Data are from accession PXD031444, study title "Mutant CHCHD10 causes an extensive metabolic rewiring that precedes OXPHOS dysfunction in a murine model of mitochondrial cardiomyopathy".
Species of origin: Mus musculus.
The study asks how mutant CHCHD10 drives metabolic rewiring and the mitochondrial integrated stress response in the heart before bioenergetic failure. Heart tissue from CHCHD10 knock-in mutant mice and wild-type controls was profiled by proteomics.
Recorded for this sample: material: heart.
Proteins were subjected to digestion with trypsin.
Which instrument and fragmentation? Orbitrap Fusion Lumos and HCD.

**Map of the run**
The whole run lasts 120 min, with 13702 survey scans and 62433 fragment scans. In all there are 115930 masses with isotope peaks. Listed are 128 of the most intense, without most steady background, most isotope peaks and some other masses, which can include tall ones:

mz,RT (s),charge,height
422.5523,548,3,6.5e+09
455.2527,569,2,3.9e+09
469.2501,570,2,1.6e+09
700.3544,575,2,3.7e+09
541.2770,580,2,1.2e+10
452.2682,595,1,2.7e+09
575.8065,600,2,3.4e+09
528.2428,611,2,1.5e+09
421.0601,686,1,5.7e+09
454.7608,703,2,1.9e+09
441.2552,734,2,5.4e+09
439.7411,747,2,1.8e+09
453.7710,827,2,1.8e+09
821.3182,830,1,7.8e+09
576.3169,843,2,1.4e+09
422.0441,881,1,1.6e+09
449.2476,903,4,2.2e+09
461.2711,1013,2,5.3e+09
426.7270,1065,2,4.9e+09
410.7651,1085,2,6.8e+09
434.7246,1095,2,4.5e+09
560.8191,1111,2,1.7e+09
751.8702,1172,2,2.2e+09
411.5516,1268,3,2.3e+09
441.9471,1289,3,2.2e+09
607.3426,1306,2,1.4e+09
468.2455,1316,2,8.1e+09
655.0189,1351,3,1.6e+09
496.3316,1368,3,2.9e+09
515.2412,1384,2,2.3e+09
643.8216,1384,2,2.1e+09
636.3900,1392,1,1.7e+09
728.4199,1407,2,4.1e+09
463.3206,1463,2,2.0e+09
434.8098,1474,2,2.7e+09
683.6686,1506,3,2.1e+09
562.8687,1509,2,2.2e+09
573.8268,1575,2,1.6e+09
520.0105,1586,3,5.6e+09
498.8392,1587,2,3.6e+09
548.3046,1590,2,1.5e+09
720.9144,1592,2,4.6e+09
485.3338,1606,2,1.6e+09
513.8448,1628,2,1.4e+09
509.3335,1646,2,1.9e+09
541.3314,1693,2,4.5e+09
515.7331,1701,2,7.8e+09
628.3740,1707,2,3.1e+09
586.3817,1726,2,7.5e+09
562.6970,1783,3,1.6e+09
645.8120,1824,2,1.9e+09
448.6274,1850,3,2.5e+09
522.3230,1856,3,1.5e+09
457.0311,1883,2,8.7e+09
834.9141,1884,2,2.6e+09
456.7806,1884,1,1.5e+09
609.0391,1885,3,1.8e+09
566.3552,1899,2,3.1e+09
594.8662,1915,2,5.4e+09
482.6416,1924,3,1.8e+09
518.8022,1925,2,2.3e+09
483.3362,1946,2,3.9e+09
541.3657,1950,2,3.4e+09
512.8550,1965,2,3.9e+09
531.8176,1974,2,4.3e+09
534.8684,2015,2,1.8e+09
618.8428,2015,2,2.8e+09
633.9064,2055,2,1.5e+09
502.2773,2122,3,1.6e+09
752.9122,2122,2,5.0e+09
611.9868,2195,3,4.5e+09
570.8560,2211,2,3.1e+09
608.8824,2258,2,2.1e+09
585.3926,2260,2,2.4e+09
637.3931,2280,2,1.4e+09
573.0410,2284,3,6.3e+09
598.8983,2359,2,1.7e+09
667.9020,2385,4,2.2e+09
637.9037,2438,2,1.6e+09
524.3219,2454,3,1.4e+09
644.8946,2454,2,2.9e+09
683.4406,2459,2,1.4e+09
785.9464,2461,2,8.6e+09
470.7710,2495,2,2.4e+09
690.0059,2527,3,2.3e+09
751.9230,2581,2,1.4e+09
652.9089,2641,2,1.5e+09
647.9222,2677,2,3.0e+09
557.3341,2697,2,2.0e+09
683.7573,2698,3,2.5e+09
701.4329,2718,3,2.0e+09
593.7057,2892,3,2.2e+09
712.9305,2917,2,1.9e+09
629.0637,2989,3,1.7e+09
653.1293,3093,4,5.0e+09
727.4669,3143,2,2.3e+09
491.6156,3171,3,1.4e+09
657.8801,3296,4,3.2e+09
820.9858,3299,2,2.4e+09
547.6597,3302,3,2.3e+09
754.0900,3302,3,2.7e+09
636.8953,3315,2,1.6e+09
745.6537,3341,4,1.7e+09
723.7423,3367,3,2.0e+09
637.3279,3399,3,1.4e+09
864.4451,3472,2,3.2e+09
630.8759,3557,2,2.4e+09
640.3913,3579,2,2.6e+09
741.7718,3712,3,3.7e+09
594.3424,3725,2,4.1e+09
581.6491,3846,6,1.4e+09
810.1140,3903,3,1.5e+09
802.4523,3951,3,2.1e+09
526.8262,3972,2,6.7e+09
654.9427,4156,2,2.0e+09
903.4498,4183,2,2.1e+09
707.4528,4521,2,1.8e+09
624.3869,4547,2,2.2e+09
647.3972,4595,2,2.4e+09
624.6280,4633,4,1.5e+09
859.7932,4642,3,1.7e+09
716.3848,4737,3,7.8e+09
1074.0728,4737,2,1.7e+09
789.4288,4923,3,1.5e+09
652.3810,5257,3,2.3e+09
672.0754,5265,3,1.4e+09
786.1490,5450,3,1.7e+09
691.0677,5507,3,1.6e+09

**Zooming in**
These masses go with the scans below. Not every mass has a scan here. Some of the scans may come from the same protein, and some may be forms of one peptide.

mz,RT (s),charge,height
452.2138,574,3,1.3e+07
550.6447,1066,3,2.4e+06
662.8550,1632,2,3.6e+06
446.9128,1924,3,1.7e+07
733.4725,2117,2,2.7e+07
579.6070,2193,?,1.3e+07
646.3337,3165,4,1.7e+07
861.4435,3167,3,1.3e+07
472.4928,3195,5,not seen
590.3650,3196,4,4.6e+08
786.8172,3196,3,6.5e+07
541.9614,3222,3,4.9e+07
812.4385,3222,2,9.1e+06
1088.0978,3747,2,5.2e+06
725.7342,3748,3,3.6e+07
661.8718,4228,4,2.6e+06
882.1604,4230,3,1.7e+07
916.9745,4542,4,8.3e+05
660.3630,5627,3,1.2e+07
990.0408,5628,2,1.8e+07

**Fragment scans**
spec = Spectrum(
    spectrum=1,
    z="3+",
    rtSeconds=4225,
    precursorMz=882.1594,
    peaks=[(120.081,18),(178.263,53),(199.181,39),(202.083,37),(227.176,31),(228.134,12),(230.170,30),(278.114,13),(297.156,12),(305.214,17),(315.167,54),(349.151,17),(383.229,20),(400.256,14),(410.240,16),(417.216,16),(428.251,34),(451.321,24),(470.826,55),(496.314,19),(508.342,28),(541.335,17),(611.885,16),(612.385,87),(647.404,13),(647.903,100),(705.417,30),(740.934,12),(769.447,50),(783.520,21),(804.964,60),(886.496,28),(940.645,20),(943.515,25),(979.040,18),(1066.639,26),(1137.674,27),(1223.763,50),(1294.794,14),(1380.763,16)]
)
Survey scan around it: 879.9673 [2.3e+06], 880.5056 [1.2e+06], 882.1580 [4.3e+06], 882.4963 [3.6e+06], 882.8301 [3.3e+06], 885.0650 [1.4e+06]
Match: LLSNLFANYAGADAPADK[TMTpro]GK[TMTpro]
Est. probability: 99%
Other contenders: none in contention
Peak identities: 120.08 -> immonium F, 199.18 -> a2, 202.08 -> internal-SN, 227.18 -> b2, 228.13 -> internal-NL, 278.11 -> internal-NY, 297.16 -> internal-LSN-H2O, 305.21 -> cleaved tag, 315.17 -> internal-LSN, 349.15 -> internal-ANY, 400.26 -> a4, 410.24 -> b4-H2O, 428.25 -> b4, 451.32 -> y1, 470.83 -> y3^2, 508.34 -> y2, 541.34 -> b5, 612.39 -> y6^2, 647.90 -> y7^2, 705.42 -> y8^2, 740.93 -> y9^2, 769.45 -> y10^2, 804.96 -> y11^2, 886.50 -> y12^2, 940.65 -> y3, 943.52 -> y13^2, 979.04 -> y14^2, 1223.76 -> y6, 1294.79 -> y7

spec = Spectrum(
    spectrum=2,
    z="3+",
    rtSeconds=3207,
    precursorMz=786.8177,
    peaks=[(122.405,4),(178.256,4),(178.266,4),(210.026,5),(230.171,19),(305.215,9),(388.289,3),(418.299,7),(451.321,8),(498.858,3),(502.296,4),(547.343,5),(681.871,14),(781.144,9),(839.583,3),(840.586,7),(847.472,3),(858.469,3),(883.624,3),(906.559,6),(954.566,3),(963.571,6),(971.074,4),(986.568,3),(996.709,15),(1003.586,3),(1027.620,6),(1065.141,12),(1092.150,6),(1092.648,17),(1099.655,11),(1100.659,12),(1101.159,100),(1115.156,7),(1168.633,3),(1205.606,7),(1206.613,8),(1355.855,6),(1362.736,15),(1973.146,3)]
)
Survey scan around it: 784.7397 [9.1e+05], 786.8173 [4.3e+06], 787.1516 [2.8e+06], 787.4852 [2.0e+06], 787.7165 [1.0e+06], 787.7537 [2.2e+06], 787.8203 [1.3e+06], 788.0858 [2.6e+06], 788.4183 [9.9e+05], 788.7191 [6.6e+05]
Match: [TMTpro]-LEAQTRPFDLK[TMTpro]K[TMTpro]
Est. probability: 99%
Other contenders: none in contention
Peak identities: 305.22 -> cleaved tag, 418.30 -> b1, 451.32 -> y1, 498.86 -> y3^2, 502.30 -> b6^2, 547.34 -> b2, 681.87 -> b9^2, 781.14 -> prec-NH3^3, 883.62 -> y2, 906.56 -> y10^2, 954.57 -> b11^2, 971.07 -> y11^2, 986.57 -> b6-NH3, 996.71 -> y3, 1003.59 -> b6, 1355.86 -> y6, 1362.74 -> b9

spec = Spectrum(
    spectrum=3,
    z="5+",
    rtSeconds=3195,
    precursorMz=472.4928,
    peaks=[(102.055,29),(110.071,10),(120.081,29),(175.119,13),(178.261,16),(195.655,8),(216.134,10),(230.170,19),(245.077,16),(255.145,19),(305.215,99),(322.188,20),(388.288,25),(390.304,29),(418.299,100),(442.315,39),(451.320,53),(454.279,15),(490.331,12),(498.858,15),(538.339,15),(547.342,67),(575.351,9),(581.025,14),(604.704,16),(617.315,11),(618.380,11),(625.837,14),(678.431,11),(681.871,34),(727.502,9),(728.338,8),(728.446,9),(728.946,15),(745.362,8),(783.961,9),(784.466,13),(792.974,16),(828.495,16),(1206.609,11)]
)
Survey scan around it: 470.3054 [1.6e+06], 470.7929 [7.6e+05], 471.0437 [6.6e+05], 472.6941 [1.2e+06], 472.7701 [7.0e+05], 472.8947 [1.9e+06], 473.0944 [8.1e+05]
The same neutral mass as scan 2, at another charge and at about the same time. Recurring here: scan 2's b1, b2, b9^2, y1 and y3^2.
Match: [TMTpro]-LEAQTRPFDLK[TMTpro]K[TMTpro]
Est. probability: 99%
Other contenders: none in contention
Peak identities: 102.06 -> immonium E, 120.08 -> immonium F, 305.22 -> cleaved tag, 390.30 -> a1, 418.30 -> b1, 442.32 -> y2^2, 451.32 -> y1, 498.86 -> y3^2, 538.34 -> y8^3, 547.34 -> b2, 581.03 -> y9^3, 604.70 -> y10^3, 618.38 -> b3, 678.43 -> y6^2, 681.87 -> b9^2

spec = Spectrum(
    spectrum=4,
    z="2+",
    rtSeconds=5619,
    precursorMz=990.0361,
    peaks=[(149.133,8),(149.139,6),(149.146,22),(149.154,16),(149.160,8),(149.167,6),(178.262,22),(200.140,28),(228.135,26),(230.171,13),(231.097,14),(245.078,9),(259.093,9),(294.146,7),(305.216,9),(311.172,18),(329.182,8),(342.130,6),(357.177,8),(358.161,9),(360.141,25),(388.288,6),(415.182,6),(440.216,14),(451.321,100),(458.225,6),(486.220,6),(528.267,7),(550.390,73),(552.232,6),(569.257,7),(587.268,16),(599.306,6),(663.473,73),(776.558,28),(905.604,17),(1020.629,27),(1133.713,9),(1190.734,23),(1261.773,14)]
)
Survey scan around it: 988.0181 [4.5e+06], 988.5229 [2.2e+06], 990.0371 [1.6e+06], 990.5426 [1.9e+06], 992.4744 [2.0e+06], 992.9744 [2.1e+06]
Match: NLTEEMAGLDEIIVK[TMTpro]
Est. probability: 99%
Other contenders: none in contention
Peak identities: 200.14 -> a2, 228.14 -> b2, 231.10 -> internal-TE, 245.08 -> internal-DE, 259.09 -> internal-EE, 305.22 -> cleaved tag, 311.17 -> b3-H2O, 329.18 -> b3, 342.13 -> internal-TEE-H2O, 357.18 -> internal-AGLD, 358.16 -> internal-LDE, 360.14 -> internal-TEE, 415.18 -> internal-GLDE, 440.22 -> b4-H2O, 451.32 -> y1, 458.23 -> b4, 550.39 -> y2, 569.26 -> b5-H2O, 587.27 -> b5, 663.47 -> y3, 776.56 -> y4, 905.60 -> y5, 1020.63 -> y6, 1133.71 -> y7, 1190.73 -> y8, 1261.77 -> y9

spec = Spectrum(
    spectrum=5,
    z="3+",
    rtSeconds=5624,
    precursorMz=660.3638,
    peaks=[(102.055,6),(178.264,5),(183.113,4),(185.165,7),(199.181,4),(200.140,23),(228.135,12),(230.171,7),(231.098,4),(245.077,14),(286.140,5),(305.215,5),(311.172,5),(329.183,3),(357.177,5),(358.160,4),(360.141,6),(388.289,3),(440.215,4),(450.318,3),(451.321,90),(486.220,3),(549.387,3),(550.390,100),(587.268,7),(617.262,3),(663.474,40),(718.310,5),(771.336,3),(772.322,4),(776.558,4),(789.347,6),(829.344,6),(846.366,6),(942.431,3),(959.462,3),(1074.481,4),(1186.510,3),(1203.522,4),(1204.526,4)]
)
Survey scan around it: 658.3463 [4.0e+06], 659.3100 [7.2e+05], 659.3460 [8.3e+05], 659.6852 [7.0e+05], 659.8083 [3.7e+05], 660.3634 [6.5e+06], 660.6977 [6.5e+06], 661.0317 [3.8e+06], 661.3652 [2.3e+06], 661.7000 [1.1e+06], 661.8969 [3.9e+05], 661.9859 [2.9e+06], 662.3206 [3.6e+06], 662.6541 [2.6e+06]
Same neutral mass as scan 4, at another charge and at about the same time. The peaks in common include scan 4's b2, b3, b5, y1, y2, y3 and y4.
Match: NLTEEMAGLDEIIVK[TMTpro]
Est. probability: 99%
Other contenders: none in contention
Peak identities: 102.06 -> immonium E, 200.14 -> a2, 228.14 -> b2, 231.10 -> internal-TE, 245.08 -> internal-DE, 286.14 -> internal-GLD, 305.22 -> cleaved tag, 311.17 -> b3-H2O, 329.18 -> b3, 357.18 -> internal-AGLD, 358.16 -> internal-LDE, 360.14 -> internal-TEE, 440.22 -> b4-H2O, 451.32 -> y1, 550.39 -> y2, 587.27 -> b5, 663.47 -> y3, 718.31 -> b6, 771.34 -> b7-H2O, 772.32 -> b7-NH3, 776.56 -> y4, 789.35 -> b7, 829.34 -> b8-NH3, 846.37 -> b8, 942.43 -> b9-NH3, 1074.48 -> b10, 1203.52 -> b11, 1204.53 -> b11 M+1

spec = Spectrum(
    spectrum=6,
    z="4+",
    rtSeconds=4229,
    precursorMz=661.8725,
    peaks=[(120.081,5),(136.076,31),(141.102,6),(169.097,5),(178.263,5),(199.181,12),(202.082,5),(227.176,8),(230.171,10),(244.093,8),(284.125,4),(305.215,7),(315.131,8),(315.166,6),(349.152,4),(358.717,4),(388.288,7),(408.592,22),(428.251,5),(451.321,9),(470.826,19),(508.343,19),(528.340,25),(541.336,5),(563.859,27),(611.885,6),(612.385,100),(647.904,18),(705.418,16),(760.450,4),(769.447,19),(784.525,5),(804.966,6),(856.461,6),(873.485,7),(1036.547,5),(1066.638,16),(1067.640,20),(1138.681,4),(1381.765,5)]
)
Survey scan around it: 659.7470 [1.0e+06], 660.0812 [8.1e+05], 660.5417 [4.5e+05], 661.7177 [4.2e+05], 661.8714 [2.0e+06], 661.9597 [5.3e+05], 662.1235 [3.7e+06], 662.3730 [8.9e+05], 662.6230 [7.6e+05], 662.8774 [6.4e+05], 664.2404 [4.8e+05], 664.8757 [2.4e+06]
The same neutral mass as scan 1, in a different charge state and at about the same time. Shared peaks include scan 1's y1, y2, y3^2, y6^2, y7^2, y8^2, y10^2 and y11^2.
Match: LLSNLFANYAGADAPADK[TMTpro]GK[TMTpro]
Est. probability: 99%
Other contenders: none in contention
Peak identities: 120.08 -> immonium F, 136.08 -> immonium Y, 141.10 -> internal-AP-CO, 169.10 -> internal-AP, 199.18 -> a2, 202.08 -> internal-SN, 227.18 -> b2, 244.09 -> internal-GAD, 284.13 -> internal-DAP, 305.22 -> cleaved tag, 315.13 -> internal-AGAD, 315.17 -> internal-LSN, 349.15 -> internal-ANY, 408.59 -> y6^3, 428.25 -> b4, 451.32 -> y1, 470.83 -> y3^2, 508.34 -> y2, 528.34 -> y4^2, 541.34 -> b5, 563.86 -> y5^2, 612.39 -> y6^2, 647.90 -> y7^2, 705.42 -> y8^2, 769.45 -> y10^2, 804.97 -> y11^2, 856.46 -> b8-NH3, 873.49 -> b8, 1036.55 -> b9

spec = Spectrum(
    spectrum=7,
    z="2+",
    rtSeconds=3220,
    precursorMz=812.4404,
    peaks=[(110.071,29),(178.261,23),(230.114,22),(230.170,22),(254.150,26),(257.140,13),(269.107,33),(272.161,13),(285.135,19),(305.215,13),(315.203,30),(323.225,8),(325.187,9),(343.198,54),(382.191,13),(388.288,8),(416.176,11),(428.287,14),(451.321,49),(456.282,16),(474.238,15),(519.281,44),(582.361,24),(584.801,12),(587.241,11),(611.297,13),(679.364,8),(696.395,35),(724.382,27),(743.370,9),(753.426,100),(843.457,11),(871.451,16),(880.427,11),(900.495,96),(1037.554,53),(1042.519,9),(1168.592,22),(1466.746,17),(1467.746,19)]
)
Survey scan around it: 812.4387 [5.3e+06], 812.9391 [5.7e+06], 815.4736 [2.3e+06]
Match: LTGAIMHFGNMK[TMTpro]
Est. probability: 99%
Other contenders: none in contention
Peak identities: 110.07 -> immonium H, 230.11 -> internal-TGA, 254.15 -> b3-H2O, 257.14 -> internal-HF-CO, 269.11 -> internal-MH, 272.16 -> b3, 285.14 -> internal-HF, 305.22 -> cleaved tag, 315.20 -> a4, 325.19 -> b4-H2O, 343.20 -> b4, 382.19 -> internal-IMH, 416.18 -> internal-MHF, 428.29 -> a5, 451.32 -> y1, 456.28 -> b5, 519.28 -> y6^2, 582.36 -> y2, 584.80 -> y7^2, 724.38 -> b7, 753.43 -> y4, 843.46 -> a8, 871.45 -> b8, 900.50 -> y5, 1037.55 -> y6, 1042.52 -> b10, 1168.59 -> y7

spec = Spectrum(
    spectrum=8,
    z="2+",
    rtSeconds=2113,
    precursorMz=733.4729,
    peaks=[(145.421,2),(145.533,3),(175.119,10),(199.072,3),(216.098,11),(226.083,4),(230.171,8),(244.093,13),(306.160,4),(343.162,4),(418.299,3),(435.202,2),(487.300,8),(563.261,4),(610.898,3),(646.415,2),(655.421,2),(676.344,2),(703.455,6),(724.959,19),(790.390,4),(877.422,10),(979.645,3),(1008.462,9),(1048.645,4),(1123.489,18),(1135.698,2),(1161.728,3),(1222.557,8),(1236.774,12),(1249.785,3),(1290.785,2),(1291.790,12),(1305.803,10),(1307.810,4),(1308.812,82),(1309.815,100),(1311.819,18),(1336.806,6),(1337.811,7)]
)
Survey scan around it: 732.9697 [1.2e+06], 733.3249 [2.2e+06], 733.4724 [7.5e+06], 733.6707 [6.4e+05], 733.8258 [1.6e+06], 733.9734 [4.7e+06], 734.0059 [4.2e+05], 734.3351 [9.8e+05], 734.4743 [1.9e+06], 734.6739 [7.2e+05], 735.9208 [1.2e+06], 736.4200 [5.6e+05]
Match: [TMTpro]-IK[TMTpro]ELQAR
Est. probability: 45%
Other contenders: [TMTpro]-LK[TMTpro]ELQAR, probability 45%
Peak identities for the leading candidate: 175.12 -> y1, 418.30 -> b1, 487.30 -> y4, 610.90 -> b5^2, 646.42 -> b6^2, 724.96 -> prec-NH3^2, 979.65 -> b3, 1048.65 -> y6

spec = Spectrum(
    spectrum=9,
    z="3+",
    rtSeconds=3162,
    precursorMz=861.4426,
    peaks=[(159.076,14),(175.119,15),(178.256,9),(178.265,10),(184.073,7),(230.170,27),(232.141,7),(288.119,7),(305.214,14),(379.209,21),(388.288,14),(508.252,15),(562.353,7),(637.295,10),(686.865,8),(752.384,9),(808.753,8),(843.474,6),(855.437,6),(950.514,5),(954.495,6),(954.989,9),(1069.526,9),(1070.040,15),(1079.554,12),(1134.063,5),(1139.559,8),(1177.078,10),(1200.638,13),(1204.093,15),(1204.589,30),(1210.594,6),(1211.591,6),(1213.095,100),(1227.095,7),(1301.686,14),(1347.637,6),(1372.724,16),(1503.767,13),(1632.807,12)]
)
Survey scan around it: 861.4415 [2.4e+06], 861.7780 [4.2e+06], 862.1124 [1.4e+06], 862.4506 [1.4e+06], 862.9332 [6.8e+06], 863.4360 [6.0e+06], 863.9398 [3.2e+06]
Match: SAETEK[TMTpro]EMATMK[TMTpro]EEFGR
Est. probability: 99%
Other contenders: none in contention
Peak identities: 159.08 -> b2, 175.12 -> y1, 232.14 -> y2, 288.12 -> b3, 305.21 -> cleaved tag, 379.21 -> y3, 508.25 -> y4, 562.35 -> internal-EK[TMTpro], 637.30 -> y5, 686.87 -> y9^2, 752.38 -> y10^2, 808.75 -> y15^3, 855.44 -> prec-H2O^3, 950.51 -> b6, 1079.55 -> b7, 1200.64 -> y7, 1210.59 -> b8, 1211.59 -> b8 M+1, 1301.69 -> y8, 1372.72 -> y9, 1503.77 -> y10, 1632.81 -> y11

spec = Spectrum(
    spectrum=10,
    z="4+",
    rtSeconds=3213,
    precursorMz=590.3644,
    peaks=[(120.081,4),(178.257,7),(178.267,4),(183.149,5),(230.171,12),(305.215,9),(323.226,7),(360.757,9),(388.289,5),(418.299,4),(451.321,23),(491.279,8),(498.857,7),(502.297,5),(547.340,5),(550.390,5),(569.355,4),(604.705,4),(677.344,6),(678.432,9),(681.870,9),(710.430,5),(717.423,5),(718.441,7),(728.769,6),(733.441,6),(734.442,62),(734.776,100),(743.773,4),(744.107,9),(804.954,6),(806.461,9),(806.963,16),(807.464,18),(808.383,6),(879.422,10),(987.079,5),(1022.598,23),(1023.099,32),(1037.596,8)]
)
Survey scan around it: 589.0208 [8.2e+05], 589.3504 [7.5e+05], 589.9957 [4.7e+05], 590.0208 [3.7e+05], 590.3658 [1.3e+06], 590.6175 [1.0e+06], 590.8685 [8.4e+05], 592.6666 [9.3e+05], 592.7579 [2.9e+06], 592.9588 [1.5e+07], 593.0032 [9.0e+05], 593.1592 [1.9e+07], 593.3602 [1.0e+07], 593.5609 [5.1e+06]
Same neutral mass as scan 3, at another charge and at about the same time. The peaks in common include scan 3's b1, b2, b9^2, y1, y3^2, y6^2 and y10^3.
Match: [TMTpro]-LEAQTRPFDLK[TMTpro]K[TMTpro]
Est. probability: 90%
Other contenders: none in contention
Peak identities: 120.08 -> immonium F, 305.22 -> cleaved tag, 418.30 -> b1, 451.32 -> y1, 498.86 -> y3^2, 502.30 -> b6^2, 547.34 -> b2, 604.71 -> y10^3, 678.43 -> y6^2, 681.87 -> b9^2

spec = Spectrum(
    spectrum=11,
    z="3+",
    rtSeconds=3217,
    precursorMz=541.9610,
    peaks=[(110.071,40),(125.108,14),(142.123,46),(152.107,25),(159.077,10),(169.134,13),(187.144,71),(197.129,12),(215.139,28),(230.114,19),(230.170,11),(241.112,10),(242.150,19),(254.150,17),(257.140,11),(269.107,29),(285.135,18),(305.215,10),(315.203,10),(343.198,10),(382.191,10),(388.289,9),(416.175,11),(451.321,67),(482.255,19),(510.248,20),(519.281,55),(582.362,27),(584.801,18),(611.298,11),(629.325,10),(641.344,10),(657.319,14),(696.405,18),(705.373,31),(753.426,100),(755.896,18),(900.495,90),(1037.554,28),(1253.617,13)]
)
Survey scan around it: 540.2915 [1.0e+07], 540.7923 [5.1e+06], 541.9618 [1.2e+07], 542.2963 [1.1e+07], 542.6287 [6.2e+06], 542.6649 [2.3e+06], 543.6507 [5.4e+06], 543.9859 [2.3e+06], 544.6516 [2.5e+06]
Same neutral mass as scan 7, at another charge and at about the same time. The peaks in common include scan 7's b4, y1, y2, y4, y5, y6, y6^2 and y7^2.
Match: LTGAIMHFGNMK[TMTpro]
Est. probability: 99%
Other contenders: none in contention
Peak identities: 110.07 -> immonium H, 159.08 -> internal-TG, 187.14 -> a2, 197.13 -> b2-H2O, 215.14 -> b2, 230.11 -> internal-TGA, 241.11 -> internal-MH-CO, 242.15 -> internal-GAI, 254.15 -> b3-H2O, 257.14 -> internal-HF-CO, 269.11 -> internal-MH, 285.14 -> internal-HF, 305.22 -> cleaved tag, 315.20 -> a4, 343.20 -> b4, 382.19 -> internal-IMH, 416.18 -> internal-MHF, 451.32 -> y1, 519.28 -> y6^2, 582.36 -> y2, 584.80 -> y7^2, 641.34 -> y8^2, 696.41 -> y3, 705.37 -> y10^2, 753.43 -> y4, 755.90 -> y11^2, 900.50 -> y5, 1037.55 -> y6

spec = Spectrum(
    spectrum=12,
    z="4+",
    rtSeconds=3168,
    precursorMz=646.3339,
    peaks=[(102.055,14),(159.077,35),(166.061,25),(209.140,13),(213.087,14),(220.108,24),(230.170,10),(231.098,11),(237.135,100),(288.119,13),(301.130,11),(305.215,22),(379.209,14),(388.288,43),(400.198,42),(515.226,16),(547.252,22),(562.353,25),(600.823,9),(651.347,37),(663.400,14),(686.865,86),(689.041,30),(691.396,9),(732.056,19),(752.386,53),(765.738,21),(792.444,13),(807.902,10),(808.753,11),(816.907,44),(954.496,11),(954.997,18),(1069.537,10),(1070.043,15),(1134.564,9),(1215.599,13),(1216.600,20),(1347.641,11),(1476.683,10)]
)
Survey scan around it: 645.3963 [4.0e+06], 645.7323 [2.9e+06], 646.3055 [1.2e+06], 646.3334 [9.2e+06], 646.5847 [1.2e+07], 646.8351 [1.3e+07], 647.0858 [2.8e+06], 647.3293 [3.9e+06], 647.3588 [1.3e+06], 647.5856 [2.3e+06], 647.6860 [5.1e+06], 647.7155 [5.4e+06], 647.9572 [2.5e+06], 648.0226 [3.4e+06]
The same neutral mass as scan 9, at another charge and at about the same time. The peaks in common include scan 9's b2, b3, y3, y9^2, y10^2 and y15^3.
Match: SAETEK[TMTpro]EMATMK[TMTpro]EEFGR
Est. probability: 99%
Other contenders: none in contention
Peak identities: 102.06 -> immonium E, 159.08 -> b2, 213.09 -> internal-ET-H2O, 231.10 -> internal-ET, 288.12 -> b3, 305.22 -> cleaved tag, 379.21 -> y3, 562.35 -> internal-EK[TMTpro], 600.82 -> y7^2, 651.35 -> y8^2, 663.40 -> internal-TEK[TMTpro], 686.87 -> y9^2, 689.04 -> y12^3, 691.40 -> internal-EK[TMTpro]E, 732.06 -> y13^3, 752.39 -> y10^2, 765.74 -> y14^3, 792.44 -> internal-ETEK[TMTpro], 807.90 -> y11-H2O^2, 808.75 -> y15^3, 816.91 -> y11^2

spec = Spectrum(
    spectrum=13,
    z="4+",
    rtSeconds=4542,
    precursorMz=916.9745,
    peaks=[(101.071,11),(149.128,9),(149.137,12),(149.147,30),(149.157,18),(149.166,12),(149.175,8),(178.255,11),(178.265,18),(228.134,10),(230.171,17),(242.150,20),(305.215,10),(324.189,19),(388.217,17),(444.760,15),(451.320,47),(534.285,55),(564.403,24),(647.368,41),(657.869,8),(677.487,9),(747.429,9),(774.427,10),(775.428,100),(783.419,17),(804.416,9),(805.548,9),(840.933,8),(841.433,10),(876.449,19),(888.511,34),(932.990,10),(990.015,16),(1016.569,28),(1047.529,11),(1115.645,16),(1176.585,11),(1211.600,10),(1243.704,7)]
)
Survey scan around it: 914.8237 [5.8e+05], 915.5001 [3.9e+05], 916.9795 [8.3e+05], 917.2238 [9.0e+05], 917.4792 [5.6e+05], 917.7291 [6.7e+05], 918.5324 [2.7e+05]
Match: [TMTpro]-NDLQLQVQAEQDNLADAEERC[Carbamidomethyl]DQLIK[TMTpro]
Est. probability: 99%
Other contenders: none in contention
Peak identities: 101.07 -> immonium Q, 228.13 -> internal-QV, 242.15 -> internal-LQ, 305.22 -> cleaved tag, 451.32 -> y1, 534.29 -> b2, 564.40 -> y2, 647.37 -> b3, 677.49 -> y3, 747.43 -> a4, 775.43 -> b4, 783.42 -> y10^2, 805.55 -> y4, 840.93 -> y11^2, 841.43 -> y11^2 M+1, 876.45 -> y12^2, 888.51 -> b5, 932.99 -> y13^2, 990.02 -> y14^2, 1016.57 -> b6, 1047.53 -> y15^2, 1115.65 -> b7, 1211.60 -> y18^2, 1243.70 -> b8

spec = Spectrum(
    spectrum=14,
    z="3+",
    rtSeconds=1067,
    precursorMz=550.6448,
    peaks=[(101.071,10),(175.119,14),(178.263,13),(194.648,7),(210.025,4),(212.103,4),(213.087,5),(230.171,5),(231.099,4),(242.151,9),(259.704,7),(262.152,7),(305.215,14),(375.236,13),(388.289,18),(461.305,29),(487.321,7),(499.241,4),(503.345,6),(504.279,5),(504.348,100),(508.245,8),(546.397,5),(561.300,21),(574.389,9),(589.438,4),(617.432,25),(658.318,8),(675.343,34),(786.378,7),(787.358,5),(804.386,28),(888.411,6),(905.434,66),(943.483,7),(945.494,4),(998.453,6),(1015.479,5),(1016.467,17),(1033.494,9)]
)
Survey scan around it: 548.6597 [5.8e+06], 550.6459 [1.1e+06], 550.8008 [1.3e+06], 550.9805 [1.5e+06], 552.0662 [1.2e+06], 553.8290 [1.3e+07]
Match: AK[TMTpro]LQTENGELSR
Est. probability: 99%
Other contenders: none in contention
Peak identities: 101.07 -> immonium Q, 175.12 -> y1, 213.09 -> internal-TE-H2O, 231.10 -> internal-TE, 242.15 -> internal-LQ, 262.15 -> y2, 305.22 -> cleaved tag, 375.24 -> y3, 487.32 -> b2-NH3, 504.28 -> y4, 504.35 -> b2, 508.25 -> y9-H2O^2, 546.40 -> internal-K[TMTpro]L, 561.30 -> y5, 589.44 -> a3, 617.43 -> b3, 658.32 -> y6-NH3, 675.34 -> y6, 786.38 -> y7-H2O, 787.36 -> y7-NH3, 804.39 -> y7, 888.41 -> y8-NH3, 905.43 -> y8, 1015.48 -> y9-H2O, 1016.47 -> y9-NH3, 1033.49 -> y9

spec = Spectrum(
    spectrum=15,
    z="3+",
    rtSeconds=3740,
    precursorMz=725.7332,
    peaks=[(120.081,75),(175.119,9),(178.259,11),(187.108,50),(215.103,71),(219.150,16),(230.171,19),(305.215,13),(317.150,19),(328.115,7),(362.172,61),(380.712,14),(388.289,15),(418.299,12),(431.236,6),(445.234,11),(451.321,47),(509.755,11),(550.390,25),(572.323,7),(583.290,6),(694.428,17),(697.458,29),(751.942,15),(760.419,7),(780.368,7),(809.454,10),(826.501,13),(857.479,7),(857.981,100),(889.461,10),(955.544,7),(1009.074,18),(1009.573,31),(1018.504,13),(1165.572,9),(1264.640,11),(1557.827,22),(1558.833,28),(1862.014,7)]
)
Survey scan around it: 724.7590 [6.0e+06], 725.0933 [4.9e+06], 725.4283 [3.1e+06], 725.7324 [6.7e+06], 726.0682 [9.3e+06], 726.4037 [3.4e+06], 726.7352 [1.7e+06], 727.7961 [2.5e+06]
Match: DVFVPDDK[TMTpro]EEFVK[TMTpro]
Est. probability: 99%
Other contenders: none in contention
Peak identities: 120.08 -> immonium F, 187.11 -> a2, 215.10 -> b2, 305.22 -> cleaved tag, 328.12 -> internal-PDD, 362.17 -> b3, 451.32 -> y1, 550.39 -> y2, 694.43 -> y6^2, 697.46 -> y3, 751.94 -> y7^2, 760.42 -> internal-PDDK[TMTpro], 809.45 -> y8^2, 826.50 -> y4, 857.98 -> y9^2, 889.46 -> internal-PDDK[TMTpro]E, 955.54 -> y5, 1018.50 -> internal-PDDK[TMTpro]EE

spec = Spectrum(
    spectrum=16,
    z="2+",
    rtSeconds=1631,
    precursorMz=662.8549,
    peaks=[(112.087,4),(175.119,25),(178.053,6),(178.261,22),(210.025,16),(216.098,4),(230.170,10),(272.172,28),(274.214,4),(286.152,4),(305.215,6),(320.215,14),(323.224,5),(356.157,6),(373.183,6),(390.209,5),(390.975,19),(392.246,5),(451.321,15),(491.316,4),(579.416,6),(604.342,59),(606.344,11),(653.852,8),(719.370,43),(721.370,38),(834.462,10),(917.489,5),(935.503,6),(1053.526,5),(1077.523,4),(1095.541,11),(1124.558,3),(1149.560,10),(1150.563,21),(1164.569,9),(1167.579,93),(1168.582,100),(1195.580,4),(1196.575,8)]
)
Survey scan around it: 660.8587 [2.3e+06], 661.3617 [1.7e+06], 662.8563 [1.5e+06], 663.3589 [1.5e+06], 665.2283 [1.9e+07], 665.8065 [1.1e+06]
Match: [TMTpro]-SVN[Deamidated]DLTSQR
Est. probability: 99%
Other contenders: none in contention
Peak identities: 112.09 -> immonium R-NH3, 175.12 -> y1, 286.15 -> y2-NH3, 305.22 -> cleaved tag, 373.18 -> y3-NH3, 390.21 -> y3, 392.25 -> b1, 491.32 -> b2, 604.34 -> y5, 606.34 -> b3, 653.85 -> prec-H2O^2, 719.37 -> y6, 721.37 -> b4, 834.46 -> b5, 917.49 -> b6-H2O, 935.50 -> b6

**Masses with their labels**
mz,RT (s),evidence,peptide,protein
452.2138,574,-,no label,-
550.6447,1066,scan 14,AK[TMTpro]LQTENGELSR,Myh7
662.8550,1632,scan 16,[TMTpro]-SVN[Deamidated]DLTSQR,Myh7
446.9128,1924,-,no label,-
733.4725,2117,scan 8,[TMTpro]-IK[TMTpro]ELQAR (I or L uncertain),Myh7 (or a close relative)
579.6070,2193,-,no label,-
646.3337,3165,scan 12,SAETEK[TMTpro]EMATMK[TMTpro]EEFGR,Myh7
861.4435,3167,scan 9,SAETEK[TMTpro]EMATMK[TMTpro]EEFGR,Myh7
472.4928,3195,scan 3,[TMTpro]-LEAQTRPFDLK[TMTpro]K[TMTpro],Myh7
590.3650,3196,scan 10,[TMTpro]-LEAQTRPFDLK[TMTpro]K[TMTpro],Myh7
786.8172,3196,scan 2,[TMTpro]-LEAQTRPFDLK[TMTpro]K[TMTpro],Myh7
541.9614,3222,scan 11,LTGAIMHFGNMK[TMTpro],Myh7
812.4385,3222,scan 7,LTGAIMHFGNMK[TMTpro],Myh7
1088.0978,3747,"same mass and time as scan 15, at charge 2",DVFVPDDK[TMTpro]EEFVK[TMTpro],Myh7
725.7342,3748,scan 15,DVFVPDDK[TMTpro]EEFVK[TMTpro],Myh7
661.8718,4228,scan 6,LLSNLFANYAGADAPADK[TMTpro]GK[TMTpro],Myh7
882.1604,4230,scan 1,LLSNLFANYAGADAPADK[TMTpro]GK[TMTpro],Myh7
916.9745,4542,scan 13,[TMTpro]-NDLQLQVQAEQDNLADAEERC[Carbamidomethyl]DQLIK[TMTpro],Myh7
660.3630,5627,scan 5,NLTEEMAGLDEIIVK[TMTpro],Myh7
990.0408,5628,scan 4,NLTEEMAGLDEIIVK[TMTpro],Myh7

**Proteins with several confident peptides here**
- Scans 1, 2, 3, 4, 5, 6, 7, 8, 9, 10, 11, 12, 13, 14, 15 and 16: 10 peptides of Myosin-7 (Myh7, Q91Z83). These scans cover residues 24-48, 352-363, 616-635, 842-858, 885-910, 977-991, 1108-1114 and 1269-1289 of its 1935 residues. 1 of the peptides could also come from a close relative.